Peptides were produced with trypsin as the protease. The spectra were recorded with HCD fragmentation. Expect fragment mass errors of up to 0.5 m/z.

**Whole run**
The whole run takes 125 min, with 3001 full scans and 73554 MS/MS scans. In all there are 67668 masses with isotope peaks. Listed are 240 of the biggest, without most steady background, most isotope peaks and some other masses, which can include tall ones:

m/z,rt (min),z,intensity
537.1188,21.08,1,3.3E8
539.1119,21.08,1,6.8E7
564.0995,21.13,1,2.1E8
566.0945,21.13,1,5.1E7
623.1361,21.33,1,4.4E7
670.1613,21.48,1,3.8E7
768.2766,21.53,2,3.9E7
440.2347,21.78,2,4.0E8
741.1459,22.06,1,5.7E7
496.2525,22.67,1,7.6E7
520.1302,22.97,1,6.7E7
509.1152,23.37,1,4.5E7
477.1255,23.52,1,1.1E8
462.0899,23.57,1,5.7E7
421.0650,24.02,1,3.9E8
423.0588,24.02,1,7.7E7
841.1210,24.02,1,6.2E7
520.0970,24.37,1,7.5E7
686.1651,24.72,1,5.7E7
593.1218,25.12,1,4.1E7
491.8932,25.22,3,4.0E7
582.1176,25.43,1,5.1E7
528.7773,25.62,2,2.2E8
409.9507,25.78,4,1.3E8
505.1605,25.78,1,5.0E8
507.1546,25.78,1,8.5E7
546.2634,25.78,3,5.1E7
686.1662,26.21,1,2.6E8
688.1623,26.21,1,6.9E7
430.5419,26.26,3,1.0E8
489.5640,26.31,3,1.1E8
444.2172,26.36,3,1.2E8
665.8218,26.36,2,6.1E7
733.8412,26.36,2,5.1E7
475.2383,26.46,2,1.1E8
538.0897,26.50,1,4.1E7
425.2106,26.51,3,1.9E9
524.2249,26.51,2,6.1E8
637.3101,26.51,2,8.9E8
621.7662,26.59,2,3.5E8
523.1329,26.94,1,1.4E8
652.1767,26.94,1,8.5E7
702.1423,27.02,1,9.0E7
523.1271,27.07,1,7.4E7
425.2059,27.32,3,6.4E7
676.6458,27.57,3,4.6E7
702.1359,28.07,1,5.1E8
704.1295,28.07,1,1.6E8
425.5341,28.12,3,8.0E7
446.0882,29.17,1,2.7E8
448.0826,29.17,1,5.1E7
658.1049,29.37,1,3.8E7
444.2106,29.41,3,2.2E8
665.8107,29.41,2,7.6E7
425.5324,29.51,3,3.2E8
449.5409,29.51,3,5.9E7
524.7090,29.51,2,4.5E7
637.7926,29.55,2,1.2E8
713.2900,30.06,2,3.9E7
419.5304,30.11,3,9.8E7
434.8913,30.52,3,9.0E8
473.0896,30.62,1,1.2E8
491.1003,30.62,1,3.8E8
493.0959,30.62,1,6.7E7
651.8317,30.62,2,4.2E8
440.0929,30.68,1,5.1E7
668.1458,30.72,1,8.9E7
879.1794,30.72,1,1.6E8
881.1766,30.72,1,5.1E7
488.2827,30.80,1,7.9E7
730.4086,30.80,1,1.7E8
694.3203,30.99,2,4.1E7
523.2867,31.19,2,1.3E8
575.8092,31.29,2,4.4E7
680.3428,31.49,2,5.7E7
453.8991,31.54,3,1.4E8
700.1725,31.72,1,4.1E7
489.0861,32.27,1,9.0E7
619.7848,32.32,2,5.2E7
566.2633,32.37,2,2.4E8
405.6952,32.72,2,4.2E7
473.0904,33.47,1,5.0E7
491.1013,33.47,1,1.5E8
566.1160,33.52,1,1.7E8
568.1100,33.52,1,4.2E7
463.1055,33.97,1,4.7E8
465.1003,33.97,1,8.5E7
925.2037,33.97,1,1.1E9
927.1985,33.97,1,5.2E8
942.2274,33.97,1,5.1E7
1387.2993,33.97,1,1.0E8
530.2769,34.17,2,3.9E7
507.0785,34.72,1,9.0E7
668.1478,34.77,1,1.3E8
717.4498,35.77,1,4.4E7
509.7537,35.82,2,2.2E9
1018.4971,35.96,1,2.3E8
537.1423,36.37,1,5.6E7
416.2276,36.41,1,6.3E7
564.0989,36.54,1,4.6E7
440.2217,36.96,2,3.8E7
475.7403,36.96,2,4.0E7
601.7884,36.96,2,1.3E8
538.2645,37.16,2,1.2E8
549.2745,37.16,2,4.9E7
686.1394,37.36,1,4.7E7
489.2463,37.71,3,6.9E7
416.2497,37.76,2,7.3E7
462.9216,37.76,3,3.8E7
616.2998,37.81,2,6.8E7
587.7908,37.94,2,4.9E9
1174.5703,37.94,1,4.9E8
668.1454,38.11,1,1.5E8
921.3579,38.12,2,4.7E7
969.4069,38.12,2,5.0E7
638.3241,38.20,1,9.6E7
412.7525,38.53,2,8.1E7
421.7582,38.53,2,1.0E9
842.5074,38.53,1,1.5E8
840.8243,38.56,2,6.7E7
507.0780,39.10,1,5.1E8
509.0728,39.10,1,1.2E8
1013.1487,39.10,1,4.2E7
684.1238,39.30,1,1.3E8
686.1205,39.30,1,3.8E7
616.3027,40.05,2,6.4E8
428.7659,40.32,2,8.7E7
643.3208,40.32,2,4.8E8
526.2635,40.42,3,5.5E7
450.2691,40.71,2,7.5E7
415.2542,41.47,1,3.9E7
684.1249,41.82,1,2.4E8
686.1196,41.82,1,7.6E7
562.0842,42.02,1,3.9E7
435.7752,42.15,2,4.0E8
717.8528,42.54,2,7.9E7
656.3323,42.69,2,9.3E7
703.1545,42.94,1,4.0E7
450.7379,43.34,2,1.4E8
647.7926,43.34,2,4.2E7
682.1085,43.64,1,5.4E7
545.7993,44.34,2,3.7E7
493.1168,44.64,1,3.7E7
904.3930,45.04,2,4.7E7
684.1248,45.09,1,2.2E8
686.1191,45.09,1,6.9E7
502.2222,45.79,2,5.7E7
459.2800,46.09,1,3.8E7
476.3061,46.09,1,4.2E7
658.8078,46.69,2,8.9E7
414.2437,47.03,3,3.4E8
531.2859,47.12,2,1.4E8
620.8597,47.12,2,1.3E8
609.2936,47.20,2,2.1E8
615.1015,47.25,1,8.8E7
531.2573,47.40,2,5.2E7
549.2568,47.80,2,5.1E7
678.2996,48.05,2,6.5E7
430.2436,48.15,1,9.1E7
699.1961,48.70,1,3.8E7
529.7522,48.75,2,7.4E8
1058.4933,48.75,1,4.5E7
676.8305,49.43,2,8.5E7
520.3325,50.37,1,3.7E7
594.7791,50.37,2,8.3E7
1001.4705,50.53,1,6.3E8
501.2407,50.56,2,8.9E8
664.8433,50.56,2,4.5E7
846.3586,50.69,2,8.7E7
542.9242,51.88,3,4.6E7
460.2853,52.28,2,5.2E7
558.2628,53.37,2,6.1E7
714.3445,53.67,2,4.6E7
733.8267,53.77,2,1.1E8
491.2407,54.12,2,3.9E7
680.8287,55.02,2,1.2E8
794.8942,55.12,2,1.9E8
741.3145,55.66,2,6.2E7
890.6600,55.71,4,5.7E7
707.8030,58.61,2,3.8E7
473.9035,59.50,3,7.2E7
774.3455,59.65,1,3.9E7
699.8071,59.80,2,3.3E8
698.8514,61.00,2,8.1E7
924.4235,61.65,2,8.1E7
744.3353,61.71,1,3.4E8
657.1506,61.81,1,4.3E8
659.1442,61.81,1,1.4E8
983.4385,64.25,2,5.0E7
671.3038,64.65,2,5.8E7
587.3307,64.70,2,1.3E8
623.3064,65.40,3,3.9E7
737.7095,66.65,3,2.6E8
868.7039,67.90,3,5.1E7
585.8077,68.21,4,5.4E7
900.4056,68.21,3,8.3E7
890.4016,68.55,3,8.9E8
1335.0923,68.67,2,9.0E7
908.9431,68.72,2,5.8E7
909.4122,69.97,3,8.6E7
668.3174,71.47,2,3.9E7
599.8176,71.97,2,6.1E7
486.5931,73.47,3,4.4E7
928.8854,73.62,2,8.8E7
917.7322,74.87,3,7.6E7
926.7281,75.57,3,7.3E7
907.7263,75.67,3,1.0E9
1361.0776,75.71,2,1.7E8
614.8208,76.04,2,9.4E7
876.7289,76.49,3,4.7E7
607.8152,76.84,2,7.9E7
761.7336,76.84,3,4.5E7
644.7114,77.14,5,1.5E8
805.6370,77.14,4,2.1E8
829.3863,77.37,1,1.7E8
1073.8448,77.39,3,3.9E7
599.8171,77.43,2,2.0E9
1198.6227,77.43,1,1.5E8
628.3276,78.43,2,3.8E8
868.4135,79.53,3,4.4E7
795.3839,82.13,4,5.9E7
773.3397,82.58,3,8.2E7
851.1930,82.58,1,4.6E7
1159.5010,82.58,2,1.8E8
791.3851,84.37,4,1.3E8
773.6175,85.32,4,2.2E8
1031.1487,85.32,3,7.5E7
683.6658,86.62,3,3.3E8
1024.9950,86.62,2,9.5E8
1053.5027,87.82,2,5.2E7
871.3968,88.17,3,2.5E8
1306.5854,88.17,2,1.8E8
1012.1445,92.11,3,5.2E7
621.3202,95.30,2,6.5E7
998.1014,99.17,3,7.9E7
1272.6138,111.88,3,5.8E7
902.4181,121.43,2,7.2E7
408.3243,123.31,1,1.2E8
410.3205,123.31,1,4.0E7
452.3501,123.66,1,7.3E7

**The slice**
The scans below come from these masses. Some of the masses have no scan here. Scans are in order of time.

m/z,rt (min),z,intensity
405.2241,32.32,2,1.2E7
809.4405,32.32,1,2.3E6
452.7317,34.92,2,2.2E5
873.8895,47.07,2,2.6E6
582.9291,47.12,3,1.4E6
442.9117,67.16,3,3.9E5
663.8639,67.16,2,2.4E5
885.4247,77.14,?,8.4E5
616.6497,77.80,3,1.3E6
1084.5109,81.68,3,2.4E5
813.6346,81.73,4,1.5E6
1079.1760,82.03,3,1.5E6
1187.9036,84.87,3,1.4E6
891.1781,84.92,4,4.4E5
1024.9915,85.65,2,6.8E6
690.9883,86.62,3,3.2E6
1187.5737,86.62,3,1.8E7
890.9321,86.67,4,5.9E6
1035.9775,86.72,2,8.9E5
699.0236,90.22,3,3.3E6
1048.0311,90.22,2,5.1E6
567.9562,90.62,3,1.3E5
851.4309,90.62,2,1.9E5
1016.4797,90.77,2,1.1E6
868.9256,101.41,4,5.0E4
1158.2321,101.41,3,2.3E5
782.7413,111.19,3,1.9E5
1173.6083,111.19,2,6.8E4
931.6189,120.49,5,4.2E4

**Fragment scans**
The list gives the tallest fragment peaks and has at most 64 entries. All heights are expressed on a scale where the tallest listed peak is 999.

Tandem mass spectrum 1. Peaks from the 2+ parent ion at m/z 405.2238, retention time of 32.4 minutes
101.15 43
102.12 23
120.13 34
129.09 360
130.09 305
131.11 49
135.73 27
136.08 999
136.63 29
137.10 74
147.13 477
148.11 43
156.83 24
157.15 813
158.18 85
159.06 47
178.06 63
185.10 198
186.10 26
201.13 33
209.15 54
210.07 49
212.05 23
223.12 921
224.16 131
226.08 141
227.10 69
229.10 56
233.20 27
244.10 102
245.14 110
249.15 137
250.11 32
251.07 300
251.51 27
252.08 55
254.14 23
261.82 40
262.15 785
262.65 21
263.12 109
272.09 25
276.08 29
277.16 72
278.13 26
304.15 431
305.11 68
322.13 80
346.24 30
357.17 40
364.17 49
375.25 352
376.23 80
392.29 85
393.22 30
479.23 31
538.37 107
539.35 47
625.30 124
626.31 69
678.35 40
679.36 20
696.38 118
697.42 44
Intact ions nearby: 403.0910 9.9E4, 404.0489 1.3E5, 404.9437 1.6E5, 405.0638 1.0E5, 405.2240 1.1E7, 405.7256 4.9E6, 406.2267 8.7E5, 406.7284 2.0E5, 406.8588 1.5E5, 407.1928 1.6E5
What each peak is: y_1 147.13; y_2 262.15; y_3 375.25; y_4 538.37; y_5 625.30; y_6 696.38; b_2 185.10; b_3 272.09; y_1-H2O 129.09; y_2-NH3 245.14; y_6-H2O 678.35; b_3-H2O 254.14; a_2 157.15; a_3 or y_2-H2O 244.10; Y immonium 136.08; y_3 13C 376.23; y_4 13C 539.35; y_6 13C 697.42
Best hit: LASYLDK
Estimated probability: 98%

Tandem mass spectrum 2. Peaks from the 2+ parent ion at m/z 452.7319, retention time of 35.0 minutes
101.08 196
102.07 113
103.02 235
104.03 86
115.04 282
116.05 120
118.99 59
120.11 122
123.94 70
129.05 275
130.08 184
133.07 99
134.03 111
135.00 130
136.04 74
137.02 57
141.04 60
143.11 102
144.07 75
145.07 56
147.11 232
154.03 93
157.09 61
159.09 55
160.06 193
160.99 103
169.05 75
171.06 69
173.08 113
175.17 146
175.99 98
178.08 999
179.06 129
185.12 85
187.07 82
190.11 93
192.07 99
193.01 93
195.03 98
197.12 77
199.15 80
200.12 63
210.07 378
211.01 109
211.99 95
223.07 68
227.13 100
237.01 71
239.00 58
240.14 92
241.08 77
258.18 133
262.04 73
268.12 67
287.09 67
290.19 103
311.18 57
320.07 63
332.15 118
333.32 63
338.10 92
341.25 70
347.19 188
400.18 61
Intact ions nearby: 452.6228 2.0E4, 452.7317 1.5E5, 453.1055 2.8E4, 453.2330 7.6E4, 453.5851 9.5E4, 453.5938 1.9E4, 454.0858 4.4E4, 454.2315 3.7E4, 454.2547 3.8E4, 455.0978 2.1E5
What each peak is: b_1 175.17; b_2 290.19; y_1 or a_1 147.11
Best hit: [+43.0058]-MDVANLAK
Estimated probability: 40%

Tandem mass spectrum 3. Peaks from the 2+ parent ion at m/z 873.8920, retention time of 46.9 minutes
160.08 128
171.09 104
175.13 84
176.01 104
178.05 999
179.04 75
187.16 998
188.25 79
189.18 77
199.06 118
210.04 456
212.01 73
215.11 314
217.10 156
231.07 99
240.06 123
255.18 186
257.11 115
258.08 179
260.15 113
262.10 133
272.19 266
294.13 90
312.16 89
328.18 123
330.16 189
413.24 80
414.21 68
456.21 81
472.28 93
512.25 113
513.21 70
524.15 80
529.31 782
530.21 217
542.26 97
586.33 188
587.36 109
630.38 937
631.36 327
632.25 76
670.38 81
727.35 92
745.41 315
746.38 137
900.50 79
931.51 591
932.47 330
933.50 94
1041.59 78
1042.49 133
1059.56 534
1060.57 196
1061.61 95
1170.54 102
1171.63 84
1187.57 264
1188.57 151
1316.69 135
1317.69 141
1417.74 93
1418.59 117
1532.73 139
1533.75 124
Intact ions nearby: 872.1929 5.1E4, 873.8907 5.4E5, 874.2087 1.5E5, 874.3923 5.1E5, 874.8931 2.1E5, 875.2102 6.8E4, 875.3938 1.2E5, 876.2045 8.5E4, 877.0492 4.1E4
What each peak is: y_1 175.13; y_2 272.19; y_4 529.31; y_5 630.38; y_6 745.41; y_7 931.51; y_8 1059.56; y_9 1187.57; y_10 1316.69; y_11 1417.74; y_12 1532.73; b_2 215.11; b_3 330.16; y_2-NH3 255.18; y_4-NH3 512.25; y_6-H2O 727.35; y_8-H2O 1041.59; y_8-NH3 1042.49; y_9-NH3 1170.54; b_3-H2O 312.16; b_4-H2O 413.24; b_5-H2O 542.26; b_6-H2O 670.38; a_2 187.16; y_4 13C 530.21; y_5 13C 631.36; y_6 13C 746.38; y_7 13C 932.47; y_8 13C 1060.57; y_9-NH3 13C 1171.63; y_9 13C 1188.57; y_10 13C 1317.69; y_12 13C 1533.75
Best hit: TLDTEQQWDTPC[+57.0215]PR
Estimated probability: 99%

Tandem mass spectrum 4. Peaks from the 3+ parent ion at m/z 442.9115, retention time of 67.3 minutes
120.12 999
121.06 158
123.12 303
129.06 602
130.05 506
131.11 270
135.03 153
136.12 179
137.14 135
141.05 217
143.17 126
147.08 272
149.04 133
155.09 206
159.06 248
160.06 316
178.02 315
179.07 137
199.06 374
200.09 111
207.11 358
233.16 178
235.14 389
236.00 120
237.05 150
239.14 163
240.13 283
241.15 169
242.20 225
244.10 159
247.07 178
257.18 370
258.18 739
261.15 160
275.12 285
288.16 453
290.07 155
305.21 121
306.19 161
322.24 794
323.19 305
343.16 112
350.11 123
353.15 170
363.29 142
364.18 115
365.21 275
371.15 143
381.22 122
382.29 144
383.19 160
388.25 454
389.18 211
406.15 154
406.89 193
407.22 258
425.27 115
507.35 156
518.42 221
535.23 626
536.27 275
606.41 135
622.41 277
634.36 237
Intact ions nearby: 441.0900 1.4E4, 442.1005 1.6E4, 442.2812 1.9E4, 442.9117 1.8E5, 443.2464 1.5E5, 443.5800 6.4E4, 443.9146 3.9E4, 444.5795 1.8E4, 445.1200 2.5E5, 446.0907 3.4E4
What each peak is: y_1 147.08; y_2 275.12; y_3 388.25; y_5 622.41; y_8²⁺ 425.27; b_5 634.36; b_6²⁺ 353.15; y_1-H2O 129.06; y_2-H2O 257.18; b_4 or y_4 535.23; F immonium 120.12; Y immonium 136.12; W immonium 159.06
Best hit: KYWGVASFLQK
Estimated probability: 99%

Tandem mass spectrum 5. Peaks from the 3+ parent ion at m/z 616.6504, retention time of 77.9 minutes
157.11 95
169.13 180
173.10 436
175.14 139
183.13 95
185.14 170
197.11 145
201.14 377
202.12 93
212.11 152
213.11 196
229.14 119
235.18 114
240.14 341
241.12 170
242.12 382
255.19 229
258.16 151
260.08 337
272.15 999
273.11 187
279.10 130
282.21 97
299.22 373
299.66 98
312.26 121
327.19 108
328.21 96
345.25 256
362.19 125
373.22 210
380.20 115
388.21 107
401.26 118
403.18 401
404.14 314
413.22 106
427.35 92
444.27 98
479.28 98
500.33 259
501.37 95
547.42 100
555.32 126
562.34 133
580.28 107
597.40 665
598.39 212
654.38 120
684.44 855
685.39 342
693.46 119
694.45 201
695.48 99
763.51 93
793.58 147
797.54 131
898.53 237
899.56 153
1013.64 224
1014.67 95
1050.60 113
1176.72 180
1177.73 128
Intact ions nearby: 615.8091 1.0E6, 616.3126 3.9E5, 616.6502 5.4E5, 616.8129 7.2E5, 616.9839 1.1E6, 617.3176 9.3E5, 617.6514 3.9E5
What each peak is: y_1 175.14; y_2 272.15; y_3 401.26; y_3²⁺ 201.14; y_4 500.33; y_5 597.40; y_5²⁺ 299.22; y_6 684.44; y_7 797.54; y_8 898.53; y_9 1013.64; y_10 1176.72; b_3 260.08; b_4 373.22; y_1-H2O 157.11; y_2-NH3 255.19; b_3-H2O 242.12; b_6-H2O 555.32; b_7-H2O 654.38; a_4 345.25; a_5 444.27; y_4 13C 501.37; y_5 13C 598.39; y_6 13C 685.39; y_8 13C 899.56; y_9 13C 1014.67; y_10 13C 1177.73
Best hit: GSDLVTVYDTLSPVEPR
Estimated probability: 99%

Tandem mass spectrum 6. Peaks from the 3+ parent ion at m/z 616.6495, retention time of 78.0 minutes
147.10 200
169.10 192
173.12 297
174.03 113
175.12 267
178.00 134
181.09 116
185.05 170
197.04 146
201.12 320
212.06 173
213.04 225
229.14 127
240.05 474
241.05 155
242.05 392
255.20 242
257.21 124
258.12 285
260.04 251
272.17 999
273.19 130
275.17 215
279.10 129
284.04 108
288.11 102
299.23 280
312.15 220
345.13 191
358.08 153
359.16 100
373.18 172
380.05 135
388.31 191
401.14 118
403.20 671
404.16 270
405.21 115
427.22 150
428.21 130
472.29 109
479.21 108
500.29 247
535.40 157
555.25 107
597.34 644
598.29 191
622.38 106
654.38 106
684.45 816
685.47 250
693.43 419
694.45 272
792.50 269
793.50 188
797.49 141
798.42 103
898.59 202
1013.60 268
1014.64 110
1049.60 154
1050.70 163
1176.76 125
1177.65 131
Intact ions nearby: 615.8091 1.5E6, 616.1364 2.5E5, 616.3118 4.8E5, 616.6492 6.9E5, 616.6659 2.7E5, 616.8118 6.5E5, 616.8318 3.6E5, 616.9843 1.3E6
The same precursor as scan 5 and at about the same time. Recurring here: scan 5's y_3²⁺, y_4, y_5, y_5²⁺, y_6, y_7, y_8 and y_9.
What each peak is: y_1 175.12; y_2 272.17; y_3 401.14; y_3²⁺ 201.12; y_4 500.29; y_5 597.34; y_5²⁺ 299.23; y_6 684.45; y_7 797.49; y_8 898.59; y_9 1013.60; b_3 260.04; b_4 373.18; b_5 472.29; y_2-NH3 255.20; b_3-H2O 242.05; b_6-H2O 555.25; b_7-H2O 654.38; y_5 13C 598.29; y_6 13C 685.47; y_9 13C 1014.64
Best hit: GSDLVTVYDTLSPVEPR
Estimated probability: 99%

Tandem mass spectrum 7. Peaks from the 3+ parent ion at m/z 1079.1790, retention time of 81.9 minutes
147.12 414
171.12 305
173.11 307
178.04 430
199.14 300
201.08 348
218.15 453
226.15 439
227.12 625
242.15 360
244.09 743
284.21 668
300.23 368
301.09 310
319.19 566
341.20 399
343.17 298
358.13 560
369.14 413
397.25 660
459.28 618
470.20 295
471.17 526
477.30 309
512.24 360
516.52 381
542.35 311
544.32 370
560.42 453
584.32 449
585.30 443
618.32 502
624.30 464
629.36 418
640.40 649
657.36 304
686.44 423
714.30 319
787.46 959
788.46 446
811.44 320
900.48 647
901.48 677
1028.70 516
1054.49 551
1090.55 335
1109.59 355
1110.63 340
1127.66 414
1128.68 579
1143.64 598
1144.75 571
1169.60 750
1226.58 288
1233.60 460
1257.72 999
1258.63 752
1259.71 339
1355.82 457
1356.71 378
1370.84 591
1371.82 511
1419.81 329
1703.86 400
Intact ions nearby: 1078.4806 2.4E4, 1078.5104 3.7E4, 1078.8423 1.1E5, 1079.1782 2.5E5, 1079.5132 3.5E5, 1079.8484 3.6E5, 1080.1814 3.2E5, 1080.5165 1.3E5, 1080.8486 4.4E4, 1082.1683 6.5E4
What each peak is: y_1 147.12; y_2 218.15; y_3 319.19; y_11 1233.60; y_13 1419.81; b_2 244.09; b_3 341.20; b_3²⁺ 171.12; b_4 470.20; b_6 640.40; b_7 787.46; b_8 900.48; b_9 1028.70; b_10 1143.64; b_11 1257.72; b_11²⁺ 629.36; b_12 1370.84; b_7 13C 788.46; b_11 13C 1258.63; b_12 13C 1371.82
Best hit: KDPEGLFLQDNIVAEFSVDENGHMC[+57.0215]ATAK
Estimated probability: 90%

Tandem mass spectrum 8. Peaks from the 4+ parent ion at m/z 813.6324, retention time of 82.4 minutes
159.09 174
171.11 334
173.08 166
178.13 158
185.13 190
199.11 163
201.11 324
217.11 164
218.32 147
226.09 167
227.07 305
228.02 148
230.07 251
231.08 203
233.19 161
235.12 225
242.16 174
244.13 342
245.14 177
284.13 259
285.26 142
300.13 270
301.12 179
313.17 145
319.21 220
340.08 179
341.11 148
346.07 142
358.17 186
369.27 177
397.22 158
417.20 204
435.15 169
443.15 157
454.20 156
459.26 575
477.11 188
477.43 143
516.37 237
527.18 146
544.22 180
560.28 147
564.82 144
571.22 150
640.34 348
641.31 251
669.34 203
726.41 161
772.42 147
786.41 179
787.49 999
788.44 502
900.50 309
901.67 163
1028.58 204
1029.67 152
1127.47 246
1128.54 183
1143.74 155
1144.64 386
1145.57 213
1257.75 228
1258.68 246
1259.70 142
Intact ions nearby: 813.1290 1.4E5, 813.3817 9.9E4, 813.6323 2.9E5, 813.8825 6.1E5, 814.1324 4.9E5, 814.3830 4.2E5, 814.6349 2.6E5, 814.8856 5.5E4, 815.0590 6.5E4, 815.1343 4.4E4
Compared with scan 7, this peptide measures about 15.99 Da heavier. The peaks in common include that scan's b_2, b_3²⁺, b_6, b_7, b_8, b_9, b_11 and y_3.
What each peak is: y_3 319.21; b_2 244.13; b_3²⁺ 171.11; b_5 527.18; b_6 640.34; b_7 787.49; b_8 900.50; b_9 1028.58; b_11 1257.75; y_2-NH3 201.11; b_2-H2O 226.09; b_2-NH3 227.07; a_3 313.17; b_7 13C 788.44; b_8 13C 901.67; b_9 13C 1029.67
Best hit: KDPEGLFLQDNIVAEFSVDENGHM[+15.9949]C[+57.0215]ATAK
Estimated probability: 98%

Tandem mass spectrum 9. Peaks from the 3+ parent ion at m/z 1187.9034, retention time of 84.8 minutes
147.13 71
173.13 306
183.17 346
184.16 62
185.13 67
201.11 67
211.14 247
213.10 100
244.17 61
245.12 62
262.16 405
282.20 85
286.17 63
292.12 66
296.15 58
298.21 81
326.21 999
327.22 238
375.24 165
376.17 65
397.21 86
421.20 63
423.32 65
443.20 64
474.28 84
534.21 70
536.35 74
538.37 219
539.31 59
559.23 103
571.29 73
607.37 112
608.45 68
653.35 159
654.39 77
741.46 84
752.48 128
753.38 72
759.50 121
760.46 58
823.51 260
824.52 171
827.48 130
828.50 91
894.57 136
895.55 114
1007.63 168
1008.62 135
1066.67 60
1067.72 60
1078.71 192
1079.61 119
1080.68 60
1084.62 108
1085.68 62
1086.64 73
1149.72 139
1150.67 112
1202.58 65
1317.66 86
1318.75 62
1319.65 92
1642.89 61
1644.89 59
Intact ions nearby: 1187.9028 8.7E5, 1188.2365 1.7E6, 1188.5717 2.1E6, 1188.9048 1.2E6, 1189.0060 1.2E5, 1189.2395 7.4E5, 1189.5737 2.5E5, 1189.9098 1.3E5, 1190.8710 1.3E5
What each peak is: y_1 147.13; y_2 262.16; y_3 375.24; y_4 538.37; y_5 653.35; y_6 752.48; y_7 823.51; y_8 894.57; y_9 1007.63; y_10 1078.71; y_11 1149.72; b_2 201.11; b_3 298.21; y_2-H2O 244.17; y_2-NH3 245.12; b_2-H2O 183.17; a_2 173.13; y_4 13C 539.31; y_5 13C 654.39; y_6 13C 753.38; y_7 13C 824.52; y_9 13C 1008.62; y_10 13C 1079.61; y_11 13C 1150.67
Best hit: SIPLDPIAGYKEPAC[+57.0215]DDPDTEQAALAAVDYIN[+0.9840]K
Estimated probability: 90%

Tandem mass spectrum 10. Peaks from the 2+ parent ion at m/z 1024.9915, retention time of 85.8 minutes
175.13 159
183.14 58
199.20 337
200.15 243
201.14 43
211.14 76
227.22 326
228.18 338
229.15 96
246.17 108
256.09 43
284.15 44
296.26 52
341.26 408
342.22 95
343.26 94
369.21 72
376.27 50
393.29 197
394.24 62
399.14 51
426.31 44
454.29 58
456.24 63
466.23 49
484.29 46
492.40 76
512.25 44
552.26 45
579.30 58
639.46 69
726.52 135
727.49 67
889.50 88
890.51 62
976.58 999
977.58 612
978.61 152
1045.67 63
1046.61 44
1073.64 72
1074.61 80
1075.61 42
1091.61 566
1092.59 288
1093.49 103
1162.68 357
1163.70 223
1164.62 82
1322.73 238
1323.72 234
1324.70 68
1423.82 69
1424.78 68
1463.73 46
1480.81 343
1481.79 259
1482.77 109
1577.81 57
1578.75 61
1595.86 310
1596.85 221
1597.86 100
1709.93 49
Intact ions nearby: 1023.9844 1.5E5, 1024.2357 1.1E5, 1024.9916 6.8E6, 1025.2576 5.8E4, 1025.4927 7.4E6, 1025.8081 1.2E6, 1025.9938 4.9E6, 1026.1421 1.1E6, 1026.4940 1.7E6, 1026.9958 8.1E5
What each peak is: y_1 175.13; y_2 246.17; y_3 393.29; y_4 492.40; y_5 639.46; y_6 726.52; y_7 889.50; y_8 976.58; y_9 1091.61; y_10 1162.68; y_11 1322.73; y_12 1423.82; y_13 1480.81; y_14 1595.86; b_2 227.22; b_3 341.26; b_4 454.29; b_7 727.49; y_2-H2O 228.18; y_3-NH3 376.27; y_9-NH3 1074.61; y_13-NH3 1463.73; y_14-H2O 1577.81; y_14-NH3 1578.75; b_5-NH3 552.26; a_2 199.20; a_4 426.31; a_10 1045.67; y_3 13C 394.24; y_7 13C 890.51; y_8 13C 977.58; y_9-NH3 13C 1075.61; y_9 13C 1092.59; y_10 13C 1163.70; y_12 13C 1424.78; y_13 13C 1481.79; y_14 13C 1596.85
Best hit: LLNLDGTC[+57.0215]ADSYSFVFAR
Estimated probability: 99%

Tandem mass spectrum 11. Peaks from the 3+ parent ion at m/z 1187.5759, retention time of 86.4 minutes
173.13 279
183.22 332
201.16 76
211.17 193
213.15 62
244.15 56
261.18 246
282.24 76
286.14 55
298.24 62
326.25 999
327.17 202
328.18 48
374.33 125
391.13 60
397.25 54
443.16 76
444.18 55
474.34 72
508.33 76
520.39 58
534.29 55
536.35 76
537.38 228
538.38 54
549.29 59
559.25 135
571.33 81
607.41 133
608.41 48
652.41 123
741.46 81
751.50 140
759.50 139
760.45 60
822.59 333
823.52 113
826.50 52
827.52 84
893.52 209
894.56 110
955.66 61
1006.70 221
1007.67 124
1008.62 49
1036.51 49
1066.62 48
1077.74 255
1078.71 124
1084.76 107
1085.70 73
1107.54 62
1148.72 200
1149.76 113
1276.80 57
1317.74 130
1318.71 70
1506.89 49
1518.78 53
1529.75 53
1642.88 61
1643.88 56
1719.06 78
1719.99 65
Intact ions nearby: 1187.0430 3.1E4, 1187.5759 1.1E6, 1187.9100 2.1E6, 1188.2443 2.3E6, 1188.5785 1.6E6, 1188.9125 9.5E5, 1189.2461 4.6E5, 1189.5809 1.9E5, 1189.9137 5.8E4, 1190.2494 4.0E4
What each peak is: y_2 261.18; y_3 374.33; y_4 537.38; y_5 652.41; y_6 751.50; y_7 822.59; y_8 893.52; y_9 1006.70; y_10 1077.74; y_11 1148.72; y_12 1276.80; y_14 1506.89; y_16 1719.06; b_2 201.16; b_3 298.24; y_2-NH3 244.15; y_4-NH3 520.39; b_2-H2O 183.22; b_5-H2O 508.33; a_2 173.13; y_4 13C 538.38; y_7 13C 823.52; y_8 13C 894.56; y_9 13C 1007.67; y_11 13C 1149.76; y_16 13C 1719.99
Best hit: SIPLDPIAGYKEPAC[+57.0215]DDPDTEQAALAAVDYINK
Estimated probability: 99%

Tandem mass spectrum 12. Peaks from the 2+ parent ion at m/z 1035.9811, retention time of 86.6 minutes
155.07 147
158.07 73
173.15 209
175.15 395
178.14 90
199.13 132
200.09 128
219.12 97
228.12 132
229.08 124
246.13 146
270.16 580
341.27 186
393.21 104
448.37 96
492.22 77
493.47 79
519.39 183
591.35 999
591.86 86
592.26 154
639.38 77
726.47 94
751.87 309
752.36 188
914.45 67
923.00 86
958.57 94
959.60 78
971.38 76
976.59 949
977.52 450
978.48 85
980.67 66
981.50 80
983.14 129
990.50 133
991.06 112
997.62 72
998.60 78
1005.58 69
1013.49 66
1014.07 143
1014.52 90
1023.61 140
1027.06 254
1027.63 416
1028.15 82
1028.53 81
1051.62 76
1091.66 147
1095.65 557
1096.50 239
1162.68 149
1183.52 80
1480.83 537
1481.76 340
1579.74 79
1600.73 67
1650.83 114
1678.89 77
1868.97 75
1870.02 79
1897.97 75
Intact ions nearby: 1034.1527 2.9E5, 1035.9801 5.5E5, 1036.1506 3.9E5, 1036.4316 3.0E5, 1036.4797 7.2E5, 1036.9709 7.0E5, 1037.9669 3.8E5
Relative to scan 10, the neutral mass is about 21.98 Da heavier. Recurring here: that scan's y_3, y_4, y_5, y_6, y_8, y_9, y_10 and y_13.
What each peak is: y_1 175.15; y_2 246.13; y_3 393.21; y_4 492.22; y_5 639.38; y_6 726.47; y_8 976.59; y_9 1091.66; y_10 1162.68; y_13 1480.83; y_16²⁺ 923.00; b_3 341.27; b_5 591.35; b_9 980.67; b_10 1095.65; b_14 1579.74; b_15 1678.89; y_1-NH3 158.07; y_2-H2O 228.12; y_8-H2O 958.57; y_14-NH3 1600.73; a_2 199.13; a_15 1650.83; a_17 1868.97; precursor-H2O²⁺ 1027.06; y_8 13C 977.52; b_10 13C 1096.50; y_13 13C 1481.76
Best hit: LLNLDGTC[+57.0215]ADSYSFVFAR plus a sodium ion in place of a proton (+21.982 Da), site not determined
Estimated probability: 90%

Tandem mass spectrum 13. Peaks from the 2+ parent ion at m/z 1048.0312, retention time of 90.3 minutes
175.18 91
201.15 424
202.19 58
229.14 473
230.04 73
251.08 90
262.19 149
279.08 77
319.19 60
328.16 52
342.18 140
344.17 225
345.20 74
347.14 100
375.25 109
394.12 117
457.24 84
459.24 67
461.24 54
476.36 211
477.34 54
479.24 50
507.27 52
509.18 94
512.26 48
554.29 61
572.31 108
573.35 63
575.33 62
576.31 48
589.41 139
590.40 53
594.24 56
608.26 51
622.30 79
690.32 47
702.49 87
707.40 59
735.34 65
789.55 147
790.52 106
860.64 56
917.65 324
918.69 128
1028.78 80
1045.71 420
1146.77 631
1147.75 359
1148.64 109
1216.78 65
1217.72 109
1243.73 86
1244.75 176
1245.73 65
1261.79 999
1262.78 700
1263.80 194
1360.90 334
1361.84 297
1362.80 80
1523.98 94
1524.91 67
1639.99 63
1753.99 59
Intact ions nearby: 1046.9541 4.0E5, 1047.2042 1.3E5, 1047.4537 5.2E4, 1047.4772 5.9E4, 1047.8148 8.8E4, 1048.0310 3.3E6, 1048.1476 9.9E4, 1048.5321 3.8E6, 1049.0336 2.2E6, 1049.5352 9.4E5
What each peak is: y_1 175.18; y_2 262.19; y_3 375.25; y_4 476.36; y_5 589.41; y_6 702.49; y_7 789.55; y_8 860.64; y_9 917.65; y_10 1045.71; y_11 1146.77; y_12 1261.79; y_13 1360.90; y_14 1523.98; y_16 1753.99; b_2 229.14; b_3 342.18; b_4 457.24; b_5 572.31; b_6 735.34; y_10-NH3 1028.78; y_12-H2O 1243.73; y_12-NH3 1244.75; b_5-H2O 554.29; b_11-H2O 1217.72; a_2 201.15; a_6 707.40; y_4 13C 477.34; y_5 13C 590.40; y_9 13C 918.69; y_11 13C 1147.75; y_12-NH3 13C 1245.73; y_12 13C 1262.78; y_13 13C 1361.84; y_14 13C 1524.91
Best hit: DLLDDYVN[+0.9840]TQGASLLTLSR
Estimated probability: 95%

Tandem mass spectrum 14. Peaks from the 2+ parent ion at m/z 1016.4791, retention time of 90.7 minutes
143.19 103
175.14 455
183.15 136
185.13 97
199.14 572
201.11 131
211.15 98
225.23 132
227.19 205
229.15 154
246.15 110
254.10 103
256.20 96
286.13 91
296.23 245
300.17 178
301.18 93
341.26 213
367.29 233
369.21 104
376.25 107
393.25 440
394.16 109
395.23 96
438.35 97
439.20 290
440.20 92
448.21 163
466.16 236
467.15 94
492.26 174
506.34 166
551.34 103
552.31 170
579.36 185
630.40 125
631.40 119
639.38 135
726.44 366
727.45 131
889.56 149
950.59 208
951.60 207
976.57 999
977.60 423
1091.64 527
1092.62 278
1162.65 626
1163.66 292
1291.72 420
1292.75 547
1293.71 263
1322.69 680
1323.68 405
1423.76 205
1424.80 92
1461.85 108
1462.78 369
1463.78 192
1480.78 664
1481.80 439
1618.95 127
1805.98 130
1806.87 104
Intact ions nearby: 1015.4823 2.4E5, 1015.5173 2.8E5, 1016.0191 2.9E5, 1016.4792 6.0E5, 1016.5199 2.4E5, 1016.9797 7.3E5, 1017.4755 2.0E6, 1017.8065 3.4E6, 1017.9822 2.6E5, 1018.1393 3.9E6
What each peak is: y_1 175.14; y_2 246.15; y_3 393.25; y_4 492.26; y_5 639.38; y_6 726.44; y_7 889.56; y_8 976.57; y_9 1091.64; y_10 1162.65; y_11 1322.69; y_12 1423.76; y_13 1480.78; y_16 1805.98; b_2 227.19; b_5 552.31; y_2-NH3 229.15; y_3-NH3 376.25; a_2 199.14; a_3 296.23; y_3 13C 394.16; y_6 13C 727.45; y_8 13C 977.60; y_9 13C 1092.62; y_10 13C 1163.66; y_11 13C 1323.68; y_12 13C 1424.80; y_13 13C 1481.80; y_16 13C 1806.87
Best hit: LLN[-17.0265]LDGTC[+57.0215]ADSYSFVFAR
Estimated probability: 35%

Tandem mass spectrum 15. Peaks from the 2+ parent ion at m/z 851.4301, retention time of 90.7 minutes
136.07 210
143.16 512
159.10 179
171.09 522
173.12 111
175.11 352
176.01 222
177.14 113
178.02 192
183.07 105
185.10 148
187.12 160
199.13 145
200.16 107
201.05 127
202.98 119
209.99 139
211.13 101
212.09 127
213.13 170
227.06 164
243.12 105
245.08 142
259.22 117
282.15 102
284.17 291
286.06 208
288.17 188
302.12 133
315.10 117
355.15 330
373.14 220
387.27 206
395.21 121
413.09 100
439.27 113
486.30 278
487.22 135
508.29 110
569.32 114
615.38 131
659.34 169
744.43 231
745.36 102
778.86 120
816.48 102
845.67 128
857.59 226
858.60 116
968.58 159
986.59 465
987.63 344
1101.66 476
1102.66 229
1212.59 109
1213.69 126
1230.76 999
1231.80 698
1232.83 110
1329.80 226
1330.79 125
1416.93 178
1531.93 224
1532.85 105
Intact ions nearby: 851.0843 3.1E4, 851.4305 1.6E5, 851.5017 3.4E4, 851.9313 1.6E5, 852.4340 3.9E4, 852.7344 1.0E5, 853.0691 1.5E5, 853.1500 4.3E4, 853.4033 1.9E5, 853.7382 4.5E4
What each peak is: y_1 175.11; y_2 288.17; y_3 387.27; y_4 486.30; y_5 615.38; y_6 744.43; y_7 857.59; y_8 986.59; y_9 1101.66; y_10 1230.76; y_11 1329.80; y_12 1416.93; y_13 1531.93; b_2 171.09; b_3 286.06; b_4 373.14; y_8-H2O 968.58; y_10-H2O 1212.59; y_10-NH3 1213.69; b_4-H2O 355.15; a_2 143.16; y_6 13C 745.36; y_7 13C 858.60; y_8 13C 987.63; y_9 13C 1102.66; y_10 13C 1231.80; y_11 13C 1330.79; y_13 13C 1532.85
Best hit: AVDSVEDEIEEVVLR
Estimated probability: 99%

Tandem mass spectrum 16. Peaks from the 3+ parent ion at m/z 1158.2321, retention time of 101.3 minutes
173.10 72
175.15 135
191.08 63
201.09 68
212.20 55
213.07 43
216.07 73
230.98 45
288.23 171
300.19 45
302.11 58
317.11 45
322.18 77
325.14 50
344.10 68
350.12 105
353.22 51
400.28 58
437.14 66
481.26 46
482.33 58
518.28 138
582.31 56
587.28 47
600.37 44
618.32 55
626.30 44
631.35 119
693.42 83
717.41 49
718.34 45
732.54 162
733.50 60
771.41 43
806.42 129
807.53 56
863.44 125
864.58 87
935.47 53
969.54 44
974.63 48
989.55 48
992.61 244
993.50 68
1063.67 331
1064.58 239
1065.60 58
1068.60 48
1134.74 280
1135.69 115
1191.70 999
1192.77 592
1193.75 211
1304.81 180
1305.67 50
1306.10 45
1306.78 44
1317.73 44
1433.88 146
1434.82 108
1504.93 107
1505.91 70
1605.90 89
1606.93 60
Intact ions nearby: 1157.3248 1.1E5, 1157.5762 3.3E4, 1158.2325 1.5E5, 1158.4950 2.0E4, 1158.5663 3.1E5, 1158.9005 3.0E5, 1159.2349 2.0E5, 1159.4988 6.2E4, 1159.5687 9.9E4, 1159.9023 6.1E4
What each peak is: y_1 175.15; y_2 288.23; y_4 518.28; y_5 631.35; y_6 732.54; y_7 863.44; y_8 992.61; y_9 1063.67; y_10 1134.74; y_11 1191.70; y_12 1304.81; y_13 1433.88; y_14 1504.93; y_15 1605.90; b_2 350.12; b_3 437.14; b_5 693.42; b_6 806.42; b_7 935.47; y_3-NH3 400.28; y_8-H2O 974.63; a_2 322.18; y_6 13C 733.50; b_6 13C 807.53; y_7 13C 864.58; y_8 13C 993.50; y_10 13C 1135.69; y_11 13C 1192.77; y_13 13C 1434.82; y_14 13C 1505.91; y_15 13C 1606.93
Best hit: YWSQQIEESTTVVTSQTAEIGAAEMTLTELR
Estimated probability: 99%

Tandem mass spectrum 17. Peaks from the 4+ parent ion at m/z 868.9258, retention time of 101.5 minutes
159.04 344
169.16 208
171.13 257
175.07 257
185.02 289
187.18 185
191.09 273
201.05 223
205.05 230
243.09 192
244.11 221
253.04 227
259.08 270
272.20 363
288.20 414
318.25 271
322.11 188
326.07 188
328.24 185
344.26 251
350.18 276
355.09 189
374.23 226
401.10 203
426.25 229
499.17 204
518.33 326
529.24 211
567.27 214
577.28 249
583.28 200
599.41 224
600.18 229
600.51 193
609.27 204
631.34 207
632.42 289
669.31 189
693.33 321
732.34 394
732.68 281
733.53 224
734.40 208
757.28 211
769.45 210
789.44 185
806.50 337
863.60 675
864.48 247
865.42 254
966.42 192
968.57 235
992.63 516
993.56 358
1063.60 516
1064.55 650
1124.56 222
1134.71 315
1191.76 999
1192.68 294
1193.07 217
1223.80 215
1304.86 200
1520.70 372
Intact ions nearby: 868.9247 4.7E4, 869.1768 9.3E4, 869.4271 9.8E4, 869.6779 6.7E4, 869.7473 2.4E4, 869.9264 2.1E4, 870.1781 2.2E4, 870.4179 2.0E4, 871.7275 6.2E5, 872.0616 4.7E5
The same neutral mass as scan 16, in a different charge state and at about the same time. Shared peaks include scan 16's y_5, y_6, y_7, y_8, y_9, y_10, y_11 and y_12.
What each peak is: y_1 175.07; y_2 288.20; y_4 518.33; y_5 631.34; y_6 732.34; y_7 863.60; y_8 992.63; y_9 1063.60; y_10 1134.71; y_11 1191.76; y_12 1304.86; b_2 350.18; b_5 693.33; b_6 806.50; b_8 1064.55; b_6-NH3 789.44; a_2 322.11; W immonium 159.04; y_7 13C 864.48; y_8 13C 993.56; y_11 13C 1192.68
Best hit: YWSQQIEESTTVVTSQTAEIGAAEMTLTELR
Estimated probability: 99%

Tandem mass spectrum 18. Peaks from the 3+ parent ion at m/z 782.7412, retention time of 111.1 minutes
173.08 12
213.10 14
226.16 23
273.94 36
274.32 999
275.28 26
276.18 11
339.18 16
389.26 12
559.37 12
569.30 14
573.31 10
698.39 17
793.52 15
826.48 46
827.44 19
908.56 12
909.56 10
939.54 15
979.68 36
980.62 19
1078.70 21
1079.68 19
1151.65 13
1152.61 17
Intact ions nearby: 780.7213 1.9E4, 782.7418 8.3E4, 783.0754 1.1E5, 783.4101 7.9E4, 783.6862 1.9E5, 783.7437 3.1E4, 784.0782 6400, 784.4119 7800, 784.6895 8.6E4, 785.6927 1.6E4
What each peak is: y_3 389.26; y_5 559.37; y_7 793.52; y_8 908.56; y_10 1078.70; b_2 226.16; b_5 569.30; b_6 698.39; b_7 826.48; b_8 939.54; b_7 13C 827.44
Best hit: PQITEEQLETVVADFSGLLEK
Estimated probability: 90%

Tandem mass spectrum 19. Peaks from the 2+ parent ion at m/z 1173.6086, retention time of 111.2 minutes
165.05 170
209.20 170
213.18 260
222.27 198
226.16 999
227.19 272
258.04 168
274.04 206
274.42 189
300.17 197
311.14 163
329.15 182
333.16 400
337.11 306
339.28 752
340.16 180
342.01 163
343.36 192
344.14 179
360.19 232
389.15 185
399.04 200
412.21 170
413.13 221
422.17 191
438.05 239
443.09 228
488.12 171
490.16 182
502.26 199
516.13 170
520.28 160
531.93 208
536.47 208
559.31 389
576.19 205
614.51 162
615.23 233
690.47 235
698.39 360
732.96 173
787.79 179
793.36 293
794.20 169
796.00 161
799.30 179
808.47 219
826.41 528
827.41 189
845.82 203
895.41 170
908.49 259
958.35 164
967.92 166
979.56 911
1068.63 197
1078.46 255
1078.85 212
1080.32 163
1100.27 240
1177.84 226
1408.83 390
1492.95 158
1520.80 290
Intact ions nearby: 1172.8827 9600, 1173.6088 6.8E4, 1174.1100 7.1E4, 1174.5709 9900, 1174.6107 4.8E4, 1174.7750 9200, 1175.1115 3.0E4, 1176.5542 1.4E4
Same neutral mass as scan 18, at another charge and at about the same time. Shared peaks include scan 18's b_2, b_6, b_7, y_3, y_5, y_7, y_8 and y_10.
What each peak is: y_3 389.15; y_4 502.26; y_5 559.31; y_7 793.36; y_8 908.49; y_9 979.56; y_10 1078.46; y_14 1520.80; b_2 226.16; b_3 339.28; b_6 698.39; b_7 826.41; b_9 1068.63; b_2-NH3 209.20; b_4-H2O 422.17; b_7-H2O 808.47; a_3 311.14; a_4 412.21; y_7 13C 794.20; b_7 13C 827.41
Best hit: PQITEEQLETVVADFSGLLEK
Estimated probability: 99%

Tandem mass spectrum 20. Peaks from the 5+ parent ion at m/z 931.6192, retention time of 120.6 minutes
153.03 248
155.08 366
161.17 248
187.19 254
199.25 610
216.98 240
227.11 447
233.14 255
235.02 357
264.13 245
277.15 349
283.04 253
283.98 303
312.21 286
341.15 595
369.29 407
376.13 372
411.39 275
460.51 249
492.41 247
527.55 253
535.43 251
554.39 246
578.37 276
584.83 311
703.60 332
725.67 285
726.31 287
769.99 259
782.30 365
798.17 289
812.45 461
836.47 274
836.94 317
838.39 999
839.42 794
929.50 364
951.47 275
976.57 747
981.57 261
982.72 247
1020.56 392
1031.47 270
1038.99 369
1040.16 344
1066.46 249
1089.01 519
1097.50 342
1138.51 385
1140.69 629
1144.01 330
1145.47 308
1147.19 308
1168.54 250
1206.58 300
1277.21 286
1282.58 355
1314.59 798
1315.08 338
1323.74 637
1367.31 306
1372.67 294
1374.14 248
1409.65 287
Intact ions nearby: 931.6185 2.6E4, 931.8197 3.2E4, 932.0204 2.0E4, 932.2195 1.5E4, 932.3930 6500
What each peak is: -
Best hit: unknown

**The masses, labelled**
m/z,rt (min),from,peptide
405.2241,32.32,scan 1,LASYLDK
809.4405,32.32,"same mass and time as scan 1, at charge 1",LASYLDK
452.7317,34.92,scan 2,[+43.0058]-MDVANLAK (only a guess)
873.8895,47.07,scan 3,TLDTEQQWDTPC[+57.0215]PR
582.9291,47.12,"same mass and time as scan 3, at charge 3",TLDTEQQWDTPC[+57.0215]PR
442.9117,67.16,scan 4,KYWGVASFLQK
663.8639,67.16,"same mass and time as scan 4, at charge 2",KYWGVASFLQK
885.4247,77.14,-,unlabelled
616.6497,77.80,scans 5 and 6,GSDLVTVYDTLSPVEPR
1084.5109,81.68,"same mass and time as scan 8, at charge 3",KDPEGLFLQDNIVAEFSVDENGHM[+15.9949]C[+57.0215]ATAK
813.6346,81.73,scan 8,KDPEGLFLQDNIVAEFSVDENGHM[+15.9949]C[+57.0215]ATAK
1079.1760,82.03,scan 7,KDPEGLFLQDNIVAEFSVDENGHMC[+57.0215]ATAK
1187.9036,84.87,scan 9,SIPLDPIAGYKEPAC[+57.0215]DDPDTEQAALAAVDYIN[+0.9840]K
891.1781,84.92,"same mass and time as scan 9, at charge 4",SIPLDPIAGYKEPAC[+57.0215]DDPDTEQAALAAVDYIN[+0.9840]K
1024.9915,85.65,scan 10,LLNLDGTC[+57.0215]ADSYSFVFAR
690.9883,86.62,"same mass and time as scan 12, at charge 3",LLNLDGTC[+57.0215]ADSYSFVFAR + a sodium ion in place of a proton (+21.982 Da) (site open)
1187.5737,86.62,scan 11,SIPLDPIAGYKEPAC[+57.0215]DDPDTEQAALAAVDYINK
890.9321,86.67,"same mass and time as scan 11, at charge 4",SIPLDPIAGYKEPAC[+57.0215]DDPDTEQAALAAVDYINK
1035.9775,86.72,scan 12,LLNLDGTC[+57.0215]ADSYSFVFAR with a sodium ion in place of a proton (+21.982 Da); the site is not settled
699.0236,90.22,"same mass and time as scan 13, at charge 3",DLLDDYVN[+0.9840]TQGASLLTLSR
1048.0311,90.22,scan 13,DLLDDYVN[+0.9840]TQGASLLTLSR
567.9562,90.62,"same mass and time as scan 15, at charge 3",AVDSVEDEIEEVVLR
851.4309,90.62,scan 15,AVDSVEDEIEEVVLR
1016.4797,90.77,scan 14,LLN[-17.0265]LDGTC[+57.0215]ADSYSFVFAR (only a guess)
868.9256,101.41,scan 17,YWSQQIEESTTVVTSQTAEIGAAEMTLTELR
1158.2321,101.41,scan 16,YWSQQIEESTTVVTSQTAEIGAAEMTLTELR
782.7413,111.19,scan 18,PQITEEQLETVVADFSGLLEK
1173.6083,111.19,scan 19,PQITEEQLETVVADFSGLLEK
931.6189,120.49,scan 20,unlabelled